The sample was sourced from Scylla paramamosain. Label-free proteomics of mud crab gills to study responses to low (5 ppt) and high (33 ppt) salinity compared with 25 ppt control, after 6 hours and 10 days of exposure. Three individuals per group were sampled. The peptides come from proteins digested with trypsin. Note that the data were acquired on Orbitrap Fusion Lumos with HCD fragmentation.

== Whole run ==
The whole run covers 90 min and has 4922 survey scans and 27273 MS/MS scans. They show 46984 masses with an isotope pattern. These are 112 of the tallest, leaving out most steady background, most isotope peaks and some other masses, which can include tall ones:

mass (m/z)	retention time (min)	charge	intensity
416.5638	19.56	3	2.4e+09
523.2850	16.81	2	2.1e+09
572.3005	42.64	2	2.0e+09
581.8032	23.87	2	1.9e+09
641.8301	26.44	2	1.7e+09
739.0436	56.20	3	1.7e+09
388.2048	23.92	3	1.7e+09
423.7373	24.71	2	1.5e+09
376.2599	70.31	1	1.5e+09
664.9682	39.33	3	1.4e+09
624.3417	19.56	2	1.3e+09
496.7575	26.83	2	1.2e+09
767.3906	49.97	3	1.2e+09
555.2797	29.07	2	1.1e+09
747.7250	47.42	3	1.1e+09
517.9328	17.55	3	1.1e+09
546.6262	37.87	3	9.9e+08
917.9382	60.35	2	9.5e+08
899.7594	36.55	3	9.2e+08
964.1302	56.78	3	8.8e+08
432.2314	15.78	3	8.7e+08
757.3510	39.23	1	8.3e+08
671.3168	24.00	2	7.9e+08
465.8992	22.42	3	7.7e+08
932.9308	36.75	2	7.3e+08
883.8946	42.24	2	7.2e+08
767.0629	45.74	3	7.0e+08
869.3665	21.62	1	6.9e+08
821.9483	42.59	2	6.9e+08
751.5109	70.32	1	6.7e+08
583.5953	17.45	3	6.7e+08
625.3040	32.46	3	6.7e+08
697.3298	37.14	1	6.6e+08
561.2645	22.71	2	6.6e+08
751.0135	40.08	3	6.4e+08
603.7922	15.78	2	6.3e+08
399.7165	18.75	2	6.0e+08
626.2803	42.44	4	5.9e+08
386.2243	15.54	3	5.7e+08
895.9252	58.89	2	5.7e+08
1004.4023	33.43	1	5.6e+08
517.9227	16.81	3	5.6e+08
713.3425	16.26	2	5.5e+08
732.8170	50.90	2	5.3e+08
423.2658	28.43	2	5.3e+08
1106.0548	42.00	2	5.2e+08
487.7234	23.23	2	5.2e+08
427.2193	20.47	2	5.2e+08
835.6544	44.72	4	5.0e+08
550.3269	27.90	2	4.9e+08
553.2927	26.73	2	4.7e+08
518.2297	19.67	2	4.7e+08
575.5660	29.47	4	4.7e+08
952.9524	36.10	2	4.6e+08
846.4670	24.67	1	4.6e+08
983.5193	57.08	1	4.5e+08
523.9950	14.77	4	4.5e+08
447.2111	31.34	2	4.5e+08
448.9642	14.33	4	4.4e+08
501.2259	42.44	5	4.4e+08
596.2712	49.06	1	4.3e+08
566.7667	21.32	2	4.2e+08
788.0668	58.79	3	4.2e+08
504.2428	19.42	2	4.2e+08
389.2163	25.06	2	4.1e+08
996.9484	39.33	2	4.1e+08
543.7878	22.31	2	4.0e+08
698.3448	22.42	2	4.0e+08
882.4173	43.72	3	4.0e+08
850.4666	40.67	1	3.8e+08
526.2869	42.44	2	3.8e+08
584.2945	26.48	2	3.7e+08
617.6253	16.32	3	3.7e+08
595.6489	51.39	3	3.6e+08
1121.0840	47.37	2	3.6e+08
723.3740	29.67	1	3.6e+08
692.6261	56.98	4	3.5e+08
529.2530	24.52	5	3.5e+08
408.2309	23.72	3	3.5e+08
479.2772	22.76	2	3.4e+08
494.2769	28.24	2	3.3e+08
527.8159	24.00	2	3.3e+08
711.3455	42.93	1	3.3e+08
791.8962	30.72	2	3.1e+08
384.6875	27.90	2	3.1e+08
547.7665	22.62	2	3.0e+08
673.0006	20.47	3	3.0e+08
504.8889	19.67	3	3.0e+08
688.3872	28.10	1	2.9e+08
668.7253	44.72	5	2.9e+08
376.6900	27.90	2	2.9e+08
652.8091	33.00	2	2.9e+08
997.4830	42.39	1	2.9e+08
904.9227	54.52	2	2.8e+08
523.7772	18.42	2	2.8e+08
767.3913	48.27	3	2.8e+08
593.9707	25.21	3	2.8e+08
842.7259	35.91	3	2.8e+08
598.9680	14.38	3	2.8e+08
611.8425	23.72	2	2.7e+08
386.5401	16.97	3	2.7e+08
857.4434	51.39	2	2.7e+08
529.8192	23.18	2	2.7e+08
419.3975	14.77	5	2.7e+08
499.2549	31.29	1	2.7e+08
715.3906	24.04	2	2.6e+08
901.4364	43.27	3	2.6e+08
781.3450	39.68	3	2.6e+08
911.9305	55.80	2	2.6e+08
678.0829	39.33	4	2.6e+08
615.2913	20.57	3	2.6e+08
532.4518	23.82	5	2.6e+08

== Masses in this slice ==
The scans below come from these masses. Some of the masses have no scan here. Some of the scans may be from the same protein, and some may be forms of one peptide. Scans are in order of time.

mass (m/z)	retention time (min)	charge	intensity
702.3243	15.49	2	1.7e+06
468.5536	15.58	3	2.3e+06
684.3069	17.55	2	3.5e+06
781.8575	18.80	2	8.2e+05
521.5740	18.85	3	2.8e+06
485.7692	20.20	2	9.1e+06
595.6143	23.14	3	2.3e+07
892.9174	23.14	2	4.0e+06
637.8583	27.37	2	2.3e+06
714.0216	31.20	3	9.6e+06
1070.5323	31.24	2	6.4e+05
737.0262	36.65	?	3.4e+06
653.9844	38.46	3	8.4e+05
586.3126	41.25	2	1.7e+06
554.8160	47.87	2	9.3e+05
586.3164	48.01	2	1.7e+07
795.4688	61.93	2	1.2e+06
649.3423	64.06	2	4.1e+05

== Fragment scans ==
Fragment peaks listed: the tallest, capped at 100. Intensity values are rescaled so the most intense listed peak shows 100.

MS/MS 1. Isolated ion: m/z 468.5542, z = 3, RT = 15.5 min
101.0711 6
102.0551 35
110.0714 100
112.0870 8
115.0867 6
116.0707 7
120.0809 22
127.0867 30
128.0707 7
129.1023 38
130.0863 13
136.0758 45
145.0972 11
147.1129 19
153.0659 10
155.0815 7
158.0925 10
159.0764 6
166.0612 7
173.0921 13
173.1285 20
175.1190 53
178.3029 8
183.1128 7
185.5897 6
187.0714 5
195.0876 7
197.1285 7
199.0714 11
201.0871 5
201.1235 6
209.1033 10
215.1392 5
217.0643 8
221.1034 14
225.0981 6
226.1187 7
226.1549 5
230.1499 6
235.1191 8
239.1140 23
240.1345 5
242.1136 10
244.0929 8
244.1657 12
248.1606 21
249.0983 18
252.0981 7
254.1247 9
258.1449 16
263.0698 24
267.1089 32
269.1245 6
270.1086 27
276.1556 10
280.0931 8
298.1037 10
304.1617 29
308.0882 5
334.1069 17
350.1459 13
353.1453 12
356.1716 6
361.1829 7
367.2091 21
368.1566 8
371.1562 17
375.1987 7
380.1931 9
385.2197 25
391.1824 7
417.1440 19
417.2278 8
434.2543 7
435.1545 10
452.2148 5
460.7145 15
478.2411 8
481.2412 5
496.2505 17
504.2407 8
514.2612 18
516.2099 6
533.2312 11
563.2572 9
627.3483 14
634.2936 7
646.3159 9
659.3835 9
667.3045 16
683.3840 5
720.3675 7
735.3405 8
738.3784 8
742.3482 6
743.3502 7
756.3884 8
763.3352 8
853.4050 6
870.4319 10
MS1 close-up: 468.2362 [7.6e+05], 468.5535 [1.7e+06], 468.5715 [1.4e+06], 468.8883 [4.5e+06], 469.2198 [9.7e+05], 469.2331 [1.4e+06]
Top hit: M[Oxidation]DATVNELEHTK
Posterior probability: 0.99
Not ruled out: none close
Fragment matches: immonium E (102.0551) | immonium H (110.0714) | y2-NH3++ (116.0707) | y1-H2O (129.1023) | y1-NH3 (130.0863) | y1 (147.1129) | b2-CH4SO (199.0714) | y2-H2O (230.1499) | y2 (248.1606) | b2 (263.0698) | b3-CH4SO (270.1086) | b3 (334.1069) | int(EHT-H2O) (350.1459) | y3-H2O (367.2091) | int(EHT) (368.1566) | b4-CH4SO (371.1562) | int(LEH) (380.1931) | y3 (385.2197) | b4-H2O (417.1440) | b4 (435.1545) | int(LEHT) (481.2412) | y4-H2O (496.2505) | y4 (514.2612) | b5-H2O (516.2099) | y5 (627.3483) | y6-H2O (738.3784) | y6 (756.3884) | y7-NH3 (853.4050) | y7 (870.4319)

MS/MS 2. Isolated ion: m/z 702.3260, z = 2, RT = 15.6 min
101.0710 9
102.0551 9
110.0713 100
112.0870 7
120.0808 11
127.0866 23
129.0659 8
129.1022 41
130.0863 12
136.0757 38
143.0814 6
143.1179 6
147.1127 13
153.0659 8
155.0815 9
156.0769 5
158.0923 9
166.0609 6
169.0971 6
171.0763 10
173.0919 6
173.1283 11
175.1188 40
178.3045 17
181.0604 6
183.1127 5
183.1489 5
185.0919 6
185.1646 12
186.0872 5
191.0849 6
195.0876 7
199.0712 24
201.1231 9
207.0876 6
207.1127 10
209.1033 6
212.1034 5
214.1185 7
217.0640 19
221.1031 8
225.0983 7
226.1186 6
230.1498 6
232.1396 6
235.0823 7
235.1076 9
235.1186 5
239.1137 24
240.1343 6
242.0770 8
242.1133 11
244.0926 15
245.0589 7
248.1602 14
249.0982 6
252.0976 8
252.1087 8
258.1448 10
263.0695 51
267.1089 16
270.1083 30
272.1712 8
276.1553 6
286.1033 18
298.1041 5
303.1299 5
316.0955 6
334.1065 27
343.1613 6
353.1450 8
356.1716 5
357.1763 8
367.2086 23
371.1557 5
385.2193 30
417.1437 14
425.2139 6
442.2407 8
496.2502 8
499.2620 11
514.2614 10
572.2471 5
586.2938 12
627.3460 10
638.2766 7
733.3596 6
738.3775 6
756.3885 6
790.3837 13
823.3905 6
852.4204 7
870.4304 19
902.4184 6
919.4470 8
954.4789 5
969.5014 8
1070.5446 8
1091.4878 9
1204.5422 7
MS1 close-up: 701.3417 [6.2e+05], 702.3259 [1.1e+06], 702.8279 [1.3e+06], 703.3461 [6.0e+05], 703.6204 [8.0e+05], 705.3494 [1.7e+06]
The same neutral mass as scan 1, at another charge and at about the same time. Shared peaks include scan 1's b3, y1, y2, y3, y4, y5, y6 and y7.
Top hit: M[Oxidation]DATVNELEHTK
Posterior probability: 0.99
Not ruled out: none close
Fragment matches: immonium E (102.0551) | immonium H (110.0713) | y1-H2O (129.1022) | y1-NH3 (130.0863) | y1 (147.1127) | b2-CH4SO (199.0712) | y2-H2O (230.1498) | b2-H2O (245.0589) | y2 (248.1602) | b2 (263.0695) | b3-CH4SO (270.1083) | b3-H2O (316.0955) | b3 (334.1065) | int(VNE) (343.1613) | int(NEL) (357.1763) | y3-H2O (367.2086) | b4-CH4SO (371.1557) | y3 (385.2193) | b4-H2O (417.1437) | y4-H2O (496.2502) | y4 (514.2614) | y5 (627.3460) | y6-H2O (738.3775) | y6 (756.3885) | y7-H2O (852.4204) | y7 (870.4304) | y8 (969.5014) | y9 (1070.5446)

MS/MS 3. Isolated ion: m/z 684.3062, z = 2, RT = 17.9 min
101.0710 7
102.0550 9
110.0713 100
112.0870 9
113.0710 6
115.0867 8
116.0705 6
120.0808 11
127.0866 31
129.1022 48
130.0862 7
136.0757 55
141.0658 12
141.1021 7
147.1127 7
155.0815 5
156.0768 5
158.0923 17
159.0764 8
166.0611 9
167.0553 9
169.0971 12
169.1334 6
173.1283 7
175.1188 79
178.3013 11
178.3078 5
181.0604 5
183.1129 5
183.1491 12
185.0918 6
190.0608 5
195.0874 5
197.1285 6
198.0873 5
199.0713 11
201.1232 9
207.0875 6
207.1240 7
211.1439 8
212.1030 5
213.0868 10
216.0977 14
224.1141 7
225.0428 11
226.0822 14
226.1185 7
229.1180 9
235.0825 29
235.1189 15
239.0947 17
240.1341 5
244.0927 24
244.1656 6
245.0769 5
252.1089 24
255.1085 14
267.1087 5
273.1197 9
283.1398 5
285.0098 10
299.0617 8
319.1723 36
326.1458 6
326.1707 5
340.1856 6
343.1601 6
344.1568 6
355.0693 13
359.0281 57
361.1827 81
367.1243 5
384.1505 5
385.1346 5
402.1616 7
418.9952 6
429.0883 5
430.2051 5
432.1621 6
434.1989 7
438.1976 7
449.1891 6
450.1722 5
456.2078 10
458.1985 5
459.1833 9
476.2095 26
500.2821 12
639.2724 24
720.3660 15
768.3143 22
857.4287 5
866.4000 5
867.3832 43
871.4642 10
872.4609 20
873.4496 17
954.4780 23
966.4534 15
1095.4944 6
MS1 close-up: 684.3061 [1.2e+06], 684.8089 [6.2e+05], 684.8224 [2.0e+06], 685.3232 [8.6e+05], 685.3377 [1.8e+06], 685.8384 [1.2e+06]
Top hit: GTNEVVEYN[Deamidated]GER
Posterior probability: 0.99
Not ruled out: none close
Fragment matches: immonium E (102.0550) | immonium R-NH3 (112.0870) | immonium Y (136.0757) | b2-H2O (141.0658) | y1-NH3 (158.0923) | b2 (159.0764) | y1 (175.1188) | b3-H2O (255.1085) | b3 (273.1197) | int(NEV) (343.1601) | y3-NH3 (344.1568) | y3 (361.1827) | b4-H2O (384.1505) | b4-NH3 (385.1346) | b4 (402.1616) | y7++ (434.1989) | y4-H2O (458.1985) | y4-NH3 (459.1833) | y4 (476.2095) | y5 (639.2724) | y6 (768.3143) | y7 (867.3832) | y8 (966.4534) | y9 (1095.4944)

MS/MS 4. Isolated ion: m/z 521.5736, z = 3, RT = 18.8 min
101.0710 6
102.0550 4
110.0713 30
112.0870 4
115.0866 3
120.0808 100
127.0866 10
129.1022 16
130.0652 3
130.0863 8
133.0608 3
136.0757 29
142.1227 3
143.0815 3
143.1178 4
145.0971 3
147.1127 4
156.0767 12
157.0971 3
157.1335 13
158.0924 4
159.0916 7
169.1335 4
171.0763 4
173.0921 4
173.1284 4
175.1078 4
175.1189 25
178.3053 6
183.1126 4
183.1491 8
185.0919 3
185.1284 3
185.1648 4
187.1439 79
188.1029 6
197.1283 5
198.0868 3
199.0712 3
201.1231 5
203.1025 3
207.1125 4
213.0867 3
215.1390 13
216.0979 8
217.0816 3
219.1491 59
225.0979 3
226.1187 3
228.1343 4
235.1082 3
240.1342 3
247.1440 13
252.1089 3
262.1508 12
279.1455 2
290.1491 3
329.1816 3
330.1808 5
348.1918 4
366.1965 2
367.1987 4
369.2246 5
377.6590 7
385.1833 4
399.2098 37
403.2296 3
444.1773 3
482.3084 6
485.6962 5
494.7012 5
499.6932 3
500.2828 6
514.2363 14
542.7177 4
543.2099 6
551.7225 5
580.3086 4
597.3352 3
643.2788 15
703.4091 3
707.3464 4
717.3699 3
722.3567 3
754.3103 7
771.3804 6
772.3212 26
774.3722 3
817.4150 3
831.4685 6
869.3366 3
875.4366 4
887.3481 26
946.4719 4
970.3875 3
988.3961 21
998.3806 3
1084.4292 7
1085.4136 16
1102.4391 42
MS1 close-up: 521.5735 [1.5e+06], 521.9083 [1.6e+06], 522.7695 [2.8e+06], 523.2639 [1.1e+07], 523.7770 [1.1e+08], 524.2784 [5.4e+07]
Top hit: FVTINTDEEDHSR
Posterior probability: 0.99
Not ruled out: none close
Fragment matches: immonium E (102.0550) | immonium H (110.0713) | immonium R-NH3 (112.0870) | immonium F (120.0808) | y1-NH3 (158.0924) | int(VT-CO) (173.1284) | y1 (175.1189) | int(VT-H2O) (183.1126) | int(TI-CO) (187.1439) | int(NT-CO) (188.1029) | int(TI-H2O) (197.1283) | int(NT-H2O) (198.0868) | int(TD-H2O) (199.0712) | int(VT) (201.1231) | int(TI) (215.1390) | int(NT) (216.0979) | int(TD) (217.0816) | a2 (219.1491) | int(HS) (225.0979) | int(IN) (228.1343) | b2 (247.1440) | y2 (262.1508) | int(TIN) (329.1816) | b3-H2O (330.1808) | b3 (348.1918) | y6-H2O++ (377.6590) | y3 (399.2098) | y7++ (444.1773) | y8-H2O++ (485.6962) | y8++ (494.7012) | y4 (514.2363) | y9-H2O++ (542.7177) | y9-NH3++ (543.2099) | y9++ (551.7225) | y5 (643.2788) | y6-H2O (754.3103) | y6 (772.3212) | b7-NH3 (774.3722) | y7-H2O (869.3366) | y7 (887.3481) | y8-H2O (970.3875) | y8 (988.3961) | y9-H2O (1084.4292) | y9-NH3 (1085.4136) | y9 (1102.4391)

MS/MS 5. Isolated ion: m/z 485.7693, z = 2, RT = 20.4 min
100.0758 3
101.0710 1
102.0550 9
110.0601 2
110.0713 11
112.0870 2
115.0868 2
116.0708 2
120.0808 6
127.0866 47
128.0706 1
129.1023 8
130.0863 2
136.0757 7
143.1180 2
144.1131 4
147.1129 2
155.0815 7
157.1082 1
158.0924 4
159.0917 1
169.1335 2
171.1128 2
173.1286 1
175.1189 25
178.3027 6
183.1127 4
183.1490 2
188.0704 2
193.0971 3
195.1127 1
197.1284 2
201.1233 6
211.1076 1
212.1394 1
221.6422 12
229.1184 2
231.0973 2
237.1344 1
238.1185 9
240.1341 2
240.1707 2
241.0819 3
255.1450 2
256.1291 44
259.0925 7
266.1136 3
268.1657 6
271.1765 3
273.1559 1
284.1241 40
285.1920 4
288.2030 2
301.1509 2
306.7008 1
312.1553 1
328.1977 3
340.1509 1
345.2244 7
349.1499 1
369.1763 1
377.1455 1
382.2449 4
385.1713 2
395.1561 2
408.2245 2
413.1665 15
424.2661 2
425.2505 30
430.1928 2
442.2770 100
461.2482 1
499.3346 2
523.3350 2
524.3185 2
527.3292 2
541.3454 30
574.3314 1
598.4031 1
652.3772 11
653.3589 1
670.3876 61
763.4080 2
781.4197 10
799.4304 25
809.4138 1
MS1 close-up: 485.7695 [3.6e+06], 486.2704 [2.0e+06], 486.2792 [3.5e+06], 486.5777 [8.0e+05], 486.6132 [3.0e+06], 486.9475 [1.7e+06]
Top hit: K[Carbamyl]EEVPGLR
Posterior probability: 0.85
Not ruled out: something unlisted (0.15)
Fragment matches: immonium E (102.0550) | immonium R-NH3 (112.0870) | int(PG-CO) (127.0866) | int(GL-CO) (143.1180) | a1 (144.1131) | int(PG) (155.0815) | y1-H2O (157.1082) | y1-NH3 (158.0924) | int(VP-CO) (169.1335) | int(GL) (171.1128) | y1 (175.1189) | int(VP) (197.1284) | int(EV-CO) (201.1233) | int(EV-H2O) (211.1076) | y4++ (221.6422) | int(EV) (229.1184) | int(EE-CO) (231.0973) | int(EE-H2O) (241.0819) | b4-H2O++ (256.1291) | int(EE) (259.0925) | int(PGL) (268.1657) | y5++ (271.1765) | a2 (273.1559) | b2-NH3 (284.1241) | y2 (288.2030) | b2 (301.1509) | y3-NH3 (328.1977) | y3 (345.2244) | b3-NH3 (413.1665) | y4-H2O (424.2661) | y4-NH3 (425.2505) | b3 (430.1928) | y4 (442.2770) | y5-NH3 (524.3185) | y5 (541.3454) | y6-H2O (652.3772) | y6-NH3 (653.3589) | y6 (670.3876) | y7-H2O (781.4197) | y7 (799.4304)

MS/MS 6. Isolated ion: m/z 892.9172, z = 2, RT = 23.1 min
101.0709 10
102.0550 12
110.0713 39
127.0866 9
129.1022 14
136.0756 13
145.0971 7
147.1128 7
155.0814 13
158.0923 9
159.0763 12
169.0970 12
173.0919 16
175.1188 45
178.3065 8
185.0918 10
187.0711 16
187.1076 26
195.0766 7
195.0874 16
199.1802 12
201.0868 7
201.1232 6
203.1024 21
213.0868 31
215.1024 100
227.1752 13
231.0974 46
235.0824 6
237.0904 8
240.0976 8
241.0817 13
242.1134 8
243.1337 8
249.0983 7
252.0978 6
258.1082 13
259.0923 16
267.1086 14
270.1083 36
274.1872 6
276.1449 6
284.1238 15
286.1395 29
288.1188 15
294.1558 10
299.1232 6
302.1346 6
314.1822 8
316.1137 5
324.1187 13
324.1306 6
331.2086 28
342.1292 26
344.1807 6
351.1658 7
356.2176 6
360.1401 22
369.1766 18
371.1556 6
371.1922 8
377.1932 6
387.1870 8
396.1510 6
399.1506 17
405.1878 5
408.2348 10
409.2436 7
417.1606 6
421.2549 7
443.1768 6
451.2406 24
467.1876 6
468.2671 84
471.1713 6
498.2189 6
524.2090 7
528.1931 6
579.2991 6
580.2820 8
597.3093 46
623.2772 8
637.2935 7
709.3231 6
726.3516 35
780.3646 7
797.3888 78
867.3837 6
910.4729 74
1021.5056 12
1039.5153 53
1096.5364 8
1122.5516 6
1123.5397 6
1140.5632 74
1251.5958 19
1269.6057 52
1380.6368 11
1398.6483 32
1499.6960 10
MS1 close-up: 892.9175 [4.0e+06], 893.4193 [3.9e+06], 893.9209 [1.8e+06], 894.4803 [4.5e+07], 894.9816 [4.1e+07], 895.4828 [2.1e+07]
Top hit: VDATEETELAEEHGVR
Posterior probability: 0.99
Not ruled out: none close
Fragment matches: immonium E (102.0550) | immonium H (110.0713) | int(AT-CO) (145.0971) | int(AT-H2O) (155.0814) | y1-NH3 (158.0923) | int(DA-CO) (159.0763) | int(AT) (173.0919) | y1 (175.1188) | int(DA) (187.0711) | a2 (187.1076) | int(HG) (195.0874) | int(AE) (201.0868) | int(TE-CO) (203.1024) | int(TE-H2O) (213.0868) | b2 (215.1024) | int(TE) (231.0974) | int(EE-H2O) (241.0817) | int(EL) (243.1337) | int(EH-H2O) (249.0983) | int(EE) (259.0923) | int(EH) (267.1086) | int(DAT-H2O) (270.1083) | y2 (274.1872) | int(ATE-H2O) (284.1238) | b3 (286.1395) | int(DAT) (288.1188) | int(HGV) (294.1558) | int(ATE) (302.1346) | y3-NH3 (314.1822) | int(EHG) (324.1306) | y3 (331.2086) | int(TEE-H2O) (342.1292) | int(TEL) (344.1807) | int(TEE) (360.1401) | b4-H2O (369.1766) | b4 (387.1870) | int(EEH) (396.1510) | int(DATE) (417.1606) | y4-NH3 (451.2406) | int(AEEH) (467.1876) | y4 (468.2671) | b5-H2O (498.2189) | y5-H2O (579.2991) | y5-NH3 (580.2820) | y5 (597.3093) | y6-NH3 (709.3231) | y6 (726.3516) | y7-NH3 (780.3646) | y7 (797.3888) | y8 (910.4729) | y9-H2O (1021.5056) | y9 (1039.5153) | y10-H2O (1122.5516) | y10-NH3 (1123.5397) | y10 (1140.5632) | y11-H2O (1251.5958) | y11 (1269.6057) | y12-H2O (1380.6368) | y12 (1398.6483) | y13 (1499.6960)

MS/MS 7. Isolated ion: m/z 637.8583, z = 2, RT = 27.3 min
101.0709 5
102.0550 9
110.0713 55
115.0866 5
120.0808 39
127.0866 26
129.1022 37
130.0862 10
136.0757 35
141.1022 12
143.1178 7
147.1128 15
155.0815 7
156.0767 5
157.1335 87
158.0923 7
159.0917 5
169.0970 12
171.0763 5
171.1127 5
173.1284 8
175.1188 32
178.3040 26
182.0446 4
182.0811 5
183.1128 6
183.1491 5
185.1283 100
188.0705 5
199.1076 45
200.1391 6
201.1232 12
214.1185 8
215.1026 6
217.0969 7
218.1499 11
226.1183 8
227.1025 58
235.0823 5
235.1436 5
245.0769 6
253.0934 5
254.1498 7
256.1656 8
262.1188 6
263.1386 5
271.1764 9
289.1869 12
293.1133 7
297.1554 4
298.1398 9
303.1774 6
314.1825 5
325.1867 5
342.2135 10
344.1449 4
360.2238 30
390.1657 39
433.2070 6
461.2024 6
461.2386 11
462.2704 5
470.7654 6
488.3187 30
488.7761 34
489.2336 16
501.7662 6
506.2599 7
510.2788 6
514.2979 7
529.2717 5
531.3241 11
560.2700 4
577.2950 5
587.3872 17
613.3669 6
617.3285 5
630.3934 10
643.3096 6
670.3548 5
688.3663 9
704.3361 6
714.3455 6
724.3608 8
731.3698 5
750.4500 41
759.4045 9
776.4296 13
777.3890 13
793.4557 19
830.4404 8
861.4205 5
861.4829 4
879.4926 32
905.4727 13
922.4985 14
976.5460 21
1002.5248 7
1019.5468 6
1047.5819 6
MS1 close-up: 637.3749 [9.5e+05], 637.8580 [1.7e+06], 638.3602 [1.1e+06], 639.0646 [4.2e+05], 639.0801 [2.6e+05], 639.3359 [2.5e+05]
Top hit: ALAPEYVK[Carbamyl]AAAK
Posterior probability: 0.90
Not ruled out: none close
Fragment matches: immonium E (102.0550) | y1-H2O (129.1022) | y1-NH3 (130.0862) | immonium Y (136.0757) | y1 (147.1128) | a2 (157.1335) | b2 (185.1283) | y2-H2O (200.1391) | y2-NH3 (201.1232) | int(AAA) (214.1185) | y2 (218.1499) | b3 (256.1656) | y3-H2O (271.1764) | y3 (289.1869) | int(APE) (298.1398) | int(K[Carbamyl]AA) (314.1825) | y4-H2O (342.2135) | y4 (360.2238) | int(PEY) (390.1657) | int(APEY) (461.2024) | int(PEYV) (489.2336) | y9-NH3++ (501.7662) | y9++ (510.2788) | y5-NH3 (514.2979) | y5 (531.3241) | y6-NH3 (613.3669) | y6 (630.3934) | int(PEYVK[Carbamyl]A) (731.3698) | y7-NH3 (776.4296) | y7 (793.4557) | y8-NH3 (905.4727) | y8 (922.4985) | y9-NH3 (1002.5248) | y9 (1019.5468)

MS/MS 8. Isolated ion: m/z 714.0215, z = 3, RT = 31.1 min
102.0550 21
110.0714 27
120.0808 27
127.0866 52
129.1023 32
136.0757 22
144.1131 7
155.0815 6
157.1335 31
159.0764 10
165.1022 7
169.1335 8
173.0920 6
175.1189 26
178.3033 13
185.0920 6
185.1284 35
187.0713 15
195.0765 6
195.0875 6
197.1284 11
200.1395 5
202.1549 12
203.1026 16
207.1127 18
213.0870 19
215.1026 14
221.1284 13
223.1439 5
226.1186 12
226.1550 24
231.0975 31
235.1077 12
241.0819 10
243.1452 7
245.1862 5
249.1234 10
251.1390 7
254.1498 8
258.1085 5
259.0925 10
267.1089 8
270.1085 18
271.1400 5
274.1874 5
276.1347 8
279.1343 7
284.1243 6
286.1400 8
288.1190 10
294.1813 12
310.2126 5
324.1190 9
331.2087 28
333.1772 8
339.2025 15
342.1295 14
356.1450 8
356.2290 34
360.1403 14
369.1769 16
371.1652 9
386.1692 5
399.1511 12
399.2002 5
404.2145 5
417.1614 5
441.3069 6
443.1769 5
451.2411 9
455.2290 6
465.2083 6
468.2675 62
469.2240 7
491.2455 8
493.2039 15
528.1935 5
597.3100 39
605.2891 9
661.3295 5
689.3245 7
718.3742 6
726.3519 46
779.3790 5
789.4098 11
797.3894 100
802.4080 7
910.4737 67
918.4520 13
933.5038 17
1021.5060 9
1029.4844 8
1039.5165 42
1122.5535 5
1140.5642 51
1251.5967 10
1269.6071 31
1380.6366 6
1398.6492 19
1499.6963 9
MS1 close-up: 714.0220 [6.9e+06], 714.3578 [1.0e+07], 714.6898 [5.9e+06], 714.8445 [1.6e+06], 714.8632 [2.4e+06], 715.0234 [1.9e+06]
Against scan 6, the neutral mass is about 355.22 Da heavier. The peaks in common include scan 6's y6, y7, y8, y9, y10, y11, y12 and y13.
Top hit: LAK[Carbamyl]VDATEETELAEEHGVR
Posterior probability: 0.90
Not ruled out: none close
Fragment matches: immonium E (102.0550) | immonium H (110.0714) | int(AT-H2O) (155.0815) | a2 (157.1335) | int(DA-CO) (159.0764) | int(AT) (173.0920) | y1 (175.1189) | b2 (185.1284) | int(DA) (187.0713) | int(HG) (195.0875) | int(TE-CO) (203.1026) | int(TE-H2O) (213.0870) | int(VD) (215.1026) | int(TE) (231.0975) | int(EE-H2O) (241.0819) | int(AK[Carbamyl]) (243.1452) | int(EE) (259.0925) | int(EH) (267.1089) | int(DAT-H2O) (270.1085) | y2 (274.1874) | int(VDA) (286.1400) | int(DAT) (288.1190) | y3 (331.2087) | b3-NH3 (339.2025) | int(TEE-H2O) (342.1295) | b3 (356.2290) | int(TEE) (360.1403) | y7++ (399.2002) | int(DATE) (417.1614) | y4-NH3 (451.2411) | y4 (468.2675) | y5 (597.3100) | y6 (726.3519) | y7-H2O (779.3790) | y7 (797.3894) | y8 (910.4737) | y9-H2O (1021.5060) | y9 (1039.5165) | y10-H2O (1122.5535) | y10 (1140.5642) | y11-H2O (1251.5967) | y11 (1269.6071) | y12-H2O (1380.6366) | y12 (1398.6492) | y13 (1499.6963)

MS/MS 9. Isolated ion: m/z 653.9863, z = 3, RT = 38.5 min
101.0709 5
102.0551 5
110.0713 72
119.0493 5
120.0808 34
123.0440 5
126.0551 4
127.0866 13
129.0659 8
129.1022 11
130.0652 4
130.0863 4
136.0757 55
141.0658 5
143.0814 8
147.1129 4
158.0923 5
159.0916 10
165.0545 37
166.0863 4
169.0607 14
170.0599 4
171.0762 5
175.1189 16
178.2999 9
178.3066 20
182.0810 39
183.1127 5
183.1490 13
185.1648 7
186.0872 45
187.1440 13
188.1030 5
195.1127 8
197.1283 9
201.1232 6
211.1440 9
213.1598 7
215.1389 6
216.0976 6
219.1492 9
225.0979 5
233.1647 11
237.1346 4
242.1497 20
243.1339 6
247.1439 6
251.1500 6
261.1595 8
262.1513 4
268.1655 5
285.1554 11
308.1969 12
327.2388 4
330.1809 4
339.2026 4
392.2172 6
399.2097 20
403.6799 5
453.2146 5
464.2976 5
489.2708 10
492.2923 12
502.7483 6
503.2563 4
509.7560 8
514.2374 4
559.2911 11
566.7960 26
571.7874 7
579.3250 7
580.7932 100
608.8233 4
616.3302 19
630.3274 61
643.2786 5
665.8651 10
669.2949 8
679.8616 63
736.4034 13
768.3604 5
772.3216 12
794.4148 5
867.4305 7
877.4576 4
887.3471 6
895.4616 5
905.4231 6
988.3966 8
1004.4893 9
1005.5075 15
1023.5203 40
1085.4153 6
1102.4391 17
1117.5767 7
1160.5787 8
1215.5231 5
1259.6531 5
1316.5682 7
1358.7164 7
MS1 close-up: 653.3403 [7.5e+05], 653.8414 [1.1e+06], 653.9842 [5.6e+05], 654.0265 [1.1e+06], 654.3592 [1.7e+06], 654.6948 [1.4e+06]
Relative to scan 4, this peptide measures about 397.24 Da heavier. Shared peaks include scan 4's y2, y3, y4, y5, y6, y7, y8 and y9.
Top hit: GQVLFVTINTDEEDHSR
Posterior probability: 0.99
Not ruled out: none close
Fragment matches: immonium Q (101.0709) | immonium E (102.0551) | immonium H (110.0713) | immonium F (120.0808) | a2 (158.0923) | b2-NH3 (169.0607) | y1 (175.1189) | b2 (186.0872) | y2 (262.1513) | b3 (285.1554) | y3 (399.2097) | y4 (514.2374) | y5 (643.2786) | y6 (772.3216) | y7 (887.3471) | y8 (988.3966) | y9-NH3 (1085.4153) | y9 (1102.4391) | y10 (1215.5231) | y11 (1316.5682)

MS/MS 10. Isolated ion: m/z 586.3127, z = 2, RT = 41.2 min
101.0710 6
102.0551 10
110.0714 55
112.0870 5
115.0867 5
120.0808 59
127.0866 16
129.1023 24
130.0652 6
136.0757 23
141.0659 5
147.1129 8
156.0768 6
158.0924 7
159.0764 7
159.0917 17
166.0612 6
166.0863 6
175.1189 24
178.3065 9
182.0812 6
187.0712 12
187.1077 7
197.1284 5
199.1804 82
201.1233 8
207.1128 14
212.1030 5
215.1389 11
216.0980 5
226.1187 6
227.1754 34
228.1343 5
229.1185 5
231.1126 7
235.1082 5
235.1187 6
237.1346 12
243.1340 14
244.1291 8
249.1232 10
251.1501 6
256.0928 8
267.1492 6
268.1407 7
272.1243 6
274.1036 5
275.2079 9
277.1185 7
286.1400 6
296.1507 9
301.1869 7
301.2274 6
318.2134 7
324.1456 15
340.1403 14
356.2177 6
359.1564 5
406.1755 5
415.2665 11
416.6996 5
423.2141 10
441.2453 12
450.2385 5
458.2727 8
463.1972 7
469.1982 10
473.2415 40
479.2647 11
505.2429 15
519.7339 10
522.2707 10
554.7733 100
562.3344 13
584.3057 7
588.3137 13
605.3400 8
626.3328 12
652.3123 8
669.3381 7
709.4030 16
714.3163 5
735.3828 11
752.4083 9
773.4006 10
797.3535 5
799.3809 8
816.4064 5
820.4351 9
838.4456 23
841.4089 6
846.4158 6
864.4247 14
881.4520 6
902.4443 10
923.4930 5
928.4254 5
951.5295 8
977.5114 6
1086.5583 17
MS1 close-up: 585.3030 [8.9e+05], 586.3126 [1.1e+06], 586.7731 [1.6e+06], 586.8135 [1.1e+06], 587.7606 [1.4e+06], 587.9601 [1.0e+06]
Top hit: ILEFFGM[Oxidation]K[Carbamyl]K
Posterior probability: 0.75
Not ruled out: something unlisted (0.25)
Fragment matches: immonium E (102.0551) | immonium F (120.0808) | y1-H2O (129.1023) | y1 (147.1129) | a2 (199.1804) | b2 (227.1754) | y2-NH3 (301.1869) | y2 (318.2134) | b3 (356.2177) | y4-CH4SO (458.2727) | y4-NH3 (505.2429) | y4 (522.2707) | y5-CH4SO (605.3400) | y5-NH3 (652.3123) | y5 (669.3381) | y6-CH4SO (752.4083) | y6-NH3 (799.3809) | y6 (816.4064) | y7-CH4SO (881.4520) | y7-NH3 (928.4254)

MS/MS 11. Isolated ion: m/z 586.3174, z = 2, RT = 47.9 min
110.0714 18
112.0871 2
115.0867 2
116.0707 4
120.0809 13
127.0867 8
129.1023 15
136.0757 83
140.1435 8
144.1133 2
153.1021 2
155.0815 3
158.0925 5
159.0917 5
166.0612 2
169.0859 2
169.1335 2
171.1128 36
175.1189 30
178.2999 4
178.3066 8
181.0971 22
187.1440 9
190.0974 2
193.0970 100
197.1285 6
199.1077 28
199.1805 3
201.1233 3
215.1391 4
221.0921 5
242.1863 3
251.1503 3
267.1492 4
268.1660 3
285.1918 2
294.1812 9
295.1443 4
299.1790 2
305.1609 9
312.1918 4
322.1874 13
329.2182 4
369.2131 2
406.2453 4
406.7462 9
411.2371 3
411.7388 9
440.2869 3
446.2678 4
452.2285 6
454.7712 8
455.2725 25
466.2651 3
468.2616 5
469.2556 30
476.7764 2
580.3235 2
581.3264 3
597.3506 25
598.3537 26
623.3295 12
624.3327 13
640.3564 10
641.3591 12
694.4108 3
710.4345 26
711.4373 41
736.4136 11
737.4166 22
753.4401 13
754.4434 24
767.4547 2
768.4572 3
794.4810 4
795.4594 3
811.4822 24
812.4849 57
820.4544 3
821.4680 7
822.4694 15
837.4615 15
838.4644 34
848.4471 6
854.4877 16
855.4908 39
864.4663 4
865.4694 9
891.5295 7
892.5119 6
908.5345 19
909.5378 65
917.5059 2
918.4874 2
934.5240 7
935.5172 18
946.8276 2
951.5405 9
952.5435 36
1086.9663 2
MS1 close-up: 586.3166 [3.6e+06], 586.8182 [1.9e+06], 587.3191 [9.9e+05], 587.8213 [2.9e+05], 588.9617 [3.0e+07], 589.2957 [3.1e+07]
Top hit: unidentified

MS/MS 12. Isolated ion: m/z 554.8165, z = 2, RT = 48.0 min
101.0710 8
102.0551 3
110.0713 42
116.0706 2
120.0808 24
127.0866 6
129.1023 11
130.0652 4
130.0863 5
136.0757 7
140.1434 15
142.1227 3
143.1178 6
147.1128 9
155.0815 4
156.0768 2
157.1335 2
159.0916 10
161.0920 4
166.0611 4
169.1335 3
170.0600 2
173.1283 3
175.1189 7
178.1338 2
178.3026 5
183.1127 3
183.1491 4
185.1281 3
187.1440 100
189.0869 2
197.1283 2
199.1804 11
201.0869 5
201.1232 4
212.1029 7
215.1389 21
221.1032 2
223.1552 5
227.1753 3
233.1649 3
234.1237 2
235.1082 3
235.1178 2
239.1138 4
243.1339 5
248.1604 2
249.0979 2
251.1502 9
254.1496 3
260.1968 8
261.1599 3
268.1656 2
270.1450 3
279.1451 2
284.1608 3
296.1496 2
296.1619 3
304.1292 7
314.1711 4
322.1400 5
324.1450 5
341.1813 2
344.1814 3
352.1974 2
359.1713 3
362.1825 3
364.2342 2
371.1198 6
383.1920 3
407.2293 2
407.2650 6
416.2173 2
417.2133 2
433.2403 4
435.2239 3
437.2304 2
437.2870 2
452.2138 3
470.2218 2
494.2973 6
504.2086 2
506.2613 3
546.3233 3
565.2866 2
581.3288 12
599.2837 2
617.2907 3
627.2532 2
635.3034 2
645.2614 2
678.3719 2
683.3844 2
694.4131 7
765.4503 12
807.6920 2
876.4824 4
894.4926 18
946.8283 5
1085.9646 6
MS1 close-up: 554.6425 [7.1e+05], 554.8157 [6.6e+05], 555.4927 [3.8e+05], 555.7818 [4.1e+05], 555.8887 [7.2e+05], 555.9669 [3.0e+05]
Top hit: TLEALSSFIK
Posterior probability: 0.99
Not ruled out: none close
Fragment matches: immonium E (102.0551) | immonium F (120.0808) | y1-H2O (129.1023) | y1-NH3 (130.0863) | y1 (147.1128) | a2 (187.1440) | b2-H2O (197.1283) | b2 (215.1389) | y2 (260.1968) | int(LEA-H2O) (296.1619) | int(SSF-H2O) (304.1292) | int(LEA) (314.1711) | int(SSF) (322.1400) | b3 (344.1814) | y3 (407.2650) | int(LSSF) (435.2239) | y4 (494.2973) | y5 (581.3288) | y6 (694.4131) | y7 (765.4503) | y8-H2O (876.4824) | y8 (894.4926)

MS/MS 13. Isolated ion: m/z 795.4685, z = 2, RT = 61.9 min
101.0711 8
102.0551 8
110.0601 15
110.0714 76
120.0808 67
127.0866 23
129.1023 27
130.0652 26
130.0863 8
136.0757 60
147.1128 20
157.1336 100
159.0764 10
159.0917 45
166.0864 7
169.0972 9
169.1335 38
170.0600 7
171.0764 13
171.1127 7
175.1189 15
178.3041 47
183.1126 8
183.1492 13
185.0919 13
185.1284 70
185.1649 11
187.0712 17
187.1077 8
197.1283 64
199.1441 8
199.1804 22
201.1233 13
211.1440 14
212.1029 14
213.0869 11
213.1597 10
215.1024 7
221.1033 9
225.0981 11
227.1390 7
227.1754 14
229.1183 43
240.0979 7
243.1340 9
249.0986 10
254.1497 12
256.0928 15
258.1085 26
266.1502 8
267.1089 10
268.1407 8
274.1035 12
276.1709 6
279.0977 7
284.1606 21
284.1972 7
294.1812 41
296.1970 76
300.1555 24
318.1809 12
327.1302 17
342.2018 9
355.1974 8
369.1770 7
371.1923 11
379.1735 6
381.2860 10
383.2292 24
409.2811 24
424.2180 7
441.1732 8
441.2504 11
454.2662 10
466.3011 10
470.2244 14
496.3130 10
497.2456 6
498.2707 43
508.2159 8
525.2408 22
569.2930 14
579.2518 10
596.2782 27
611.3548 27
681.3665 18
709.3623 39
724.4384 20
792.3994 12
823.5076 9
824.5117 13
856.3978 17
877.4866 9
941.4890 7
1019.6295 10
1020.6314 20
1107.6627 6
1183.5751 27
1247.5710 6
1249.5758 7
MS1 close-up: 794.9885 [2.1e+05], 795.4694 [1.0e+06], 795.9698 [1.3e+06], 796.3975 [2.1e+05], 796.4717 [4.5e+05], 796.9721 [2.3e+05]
Top hit: ALIDASPVVIIGFFK
Posterior probability: 0.99
Not ruled out: none close
Fragment matches: immonium F (120.0808) | y1-H2O (129.1023) | y1-NH3 (130.0863) | y1 (147.1128) | a2 (157.1336) | b2 (185.1284) | int(DAS-H2O) (256.0928) | int(SPV-H2O) (266.1502) | int(DAS) (274.1035) | y2-H2O (276.1709) | int(SPV) (284.1606) | int(IIG) (284.1972) | y2 (294.1812) | int(PVV) (296.1970) | int(IDA) (300.1555) | int(IGF) (318.1809) | int(LID) (342.2018) | int(ASPV) (355.1974) | int(SPVV) (383.2292) | int(PVVI) (409.2811) | y3 (441.2504) | y4 (498.2707) | y5 (611.3548) | y6 (724.4384) | y7 (823.5076) | y9 (1019.6295)

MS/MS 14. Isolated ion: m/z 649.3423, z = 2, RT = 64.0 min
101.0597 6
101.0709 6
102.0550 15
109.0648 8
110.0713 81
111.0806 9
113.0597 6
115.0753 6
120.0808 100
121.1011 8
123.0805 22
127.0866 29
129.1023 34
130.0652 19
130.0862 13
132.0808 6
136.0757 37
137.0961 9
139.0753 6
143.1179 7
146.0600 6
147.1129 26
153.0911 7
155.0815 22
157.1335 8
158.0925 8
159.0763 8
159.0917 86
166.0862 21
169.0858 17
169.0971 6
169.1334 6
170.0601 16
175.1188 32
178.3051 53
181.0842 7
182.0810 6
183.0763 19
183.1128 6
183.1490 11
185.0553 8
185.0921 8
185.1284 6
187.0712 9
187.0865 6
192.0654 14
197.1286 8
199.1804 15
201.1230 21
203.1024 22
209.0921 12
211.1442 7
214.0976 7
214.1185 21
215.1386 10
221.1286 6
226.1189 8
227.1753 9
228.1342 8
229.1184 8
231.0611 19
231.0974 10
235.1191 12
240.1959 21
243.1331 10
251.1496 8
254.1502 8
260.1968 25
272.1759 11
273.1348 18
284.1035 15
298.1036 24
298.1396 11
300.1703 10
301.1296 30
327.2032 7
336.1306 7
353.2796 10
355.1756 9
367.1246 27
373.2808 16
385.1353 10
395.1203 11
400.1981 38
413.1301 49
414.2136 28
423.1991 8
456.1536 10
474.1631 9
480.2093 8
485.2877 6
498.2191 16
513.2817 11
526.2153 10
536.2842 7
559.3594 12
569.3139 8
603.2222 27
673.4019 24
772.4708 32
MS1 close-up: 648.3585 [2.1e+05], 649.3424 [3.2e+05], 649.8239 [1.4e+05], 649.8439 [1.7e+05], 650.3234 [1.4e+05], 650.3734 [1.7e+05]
Top hit: [Gln->pyro-Glu]-QADDIVNWLLK
Posterior probability: 0.99
Not ruled out: none close
Fragment matches: immonium Q (101.0709) | y1-H2O (129.1023) | y1-NH3 (130.0862) | y1 (147.1129) | a2 (155.0815) | immonium W (159.0917) | b2 (183.0763) | y2 (260.1968) | b3 (298.1036) | int(IVN) (327.2032) | y3 (373.2808) | a4 (385.1353) | b4-H2O (395.1203) | int(VNW) (400.1981) | b4 (413.1301) | int(NWL) (414.2136) | a5 (498.2191) | int(IVNW) (513.2817) | b5 (526.2153) | y4 (559.3594) | y5 (673.4019) | y6 (772.4708)

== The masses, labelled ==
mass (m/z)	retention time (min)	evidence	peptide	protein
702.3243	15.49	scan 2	M[Oxidation]DATVNELEHTK	Protein disulfide-isomerase (A0AAW0SPC2)
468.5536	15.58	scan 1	M[Oxidation]DATVNELEHTK	Protein disulfide-isomerase (A0AAW0SPC2)
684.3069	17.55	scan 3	GTNEVVEYN[Deamidated]GER	Protein disulfide-isomerase (A0AAW0SPC2)
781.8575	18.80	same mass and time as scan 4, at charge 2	FVTINTDEEDHSR	Protein disulfide-isomerase (A0AAW0SPC2)
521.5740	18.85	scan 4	FVTINTDEEDHSR	Protein disulfide-isomerase (A0AAW0SPC2)
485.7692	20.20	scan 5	K[Carbamyl]EEVPGLR	Protein disulfide-isomerase (A0AAW0SPC2)
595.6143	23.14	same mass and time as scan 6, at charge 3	VDATEETELAEEHGVR	Protein disulfide-isomerase (A0AAW0SPC2)
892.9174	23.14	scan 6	VDATEETELAEEHGVR	Protein disulfide-isomerase (A0AAW0SPC2)
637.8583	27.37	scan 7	ALAPEYVK[Carbamyl]AAAK	Protein disulfide-isomerase (A0AAW0SPC2)
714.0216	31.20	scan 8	LAK[Carbamyl]VDATEETELAEEHGVR	Protein disulfide-isomerase (A0AAW0SPC2)
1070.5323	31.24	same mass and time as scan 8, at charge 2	LAK[Carbamyl]VDATEETELAEEHGVR	Protein disulfide-isomerase (A0AAW0SPC2)
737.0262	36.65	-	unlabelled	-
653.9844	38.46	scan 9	GQVLFVTINTDEEDHSR	Protein disulfide-isomerase (A0AAW0SPC2)
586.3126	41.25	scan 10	ILEFFGM[Oxidation]K[Carbamyl]K (uncertain)	Protein disulfide-isomerase (A0AAW0SPC2), if the peptide is right
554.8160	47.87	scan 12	TLEALSSFIK	Protein disulfide-isomerase (A0AAW0SPC2)
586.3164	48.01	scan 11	unlabelled	-
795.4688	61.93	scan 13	ALIDASPVVIIGFFK	Protein disulfide-isomerase (A0AAW0SPC2)
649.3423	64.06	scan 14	[Gln->pyro-Glu]-QADDIVNWLLK	Protein disulfide-isomerase (A0AAW0SPC2)

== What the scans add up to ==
- Scans 1, 2, 3, 4, 5, 6, 7, 8, 9, 12, 13 and 14: 11 peptides of Protein disulfide-isomerase (O3P69_013689, A0AAW0SPC2). These scans cover residues 61-72, 82-100, 121-131, 148-162, 284-300, 309-316, 425-436, 449-460 and 493-502 of its 526 residues. Scan 10 may belong here too.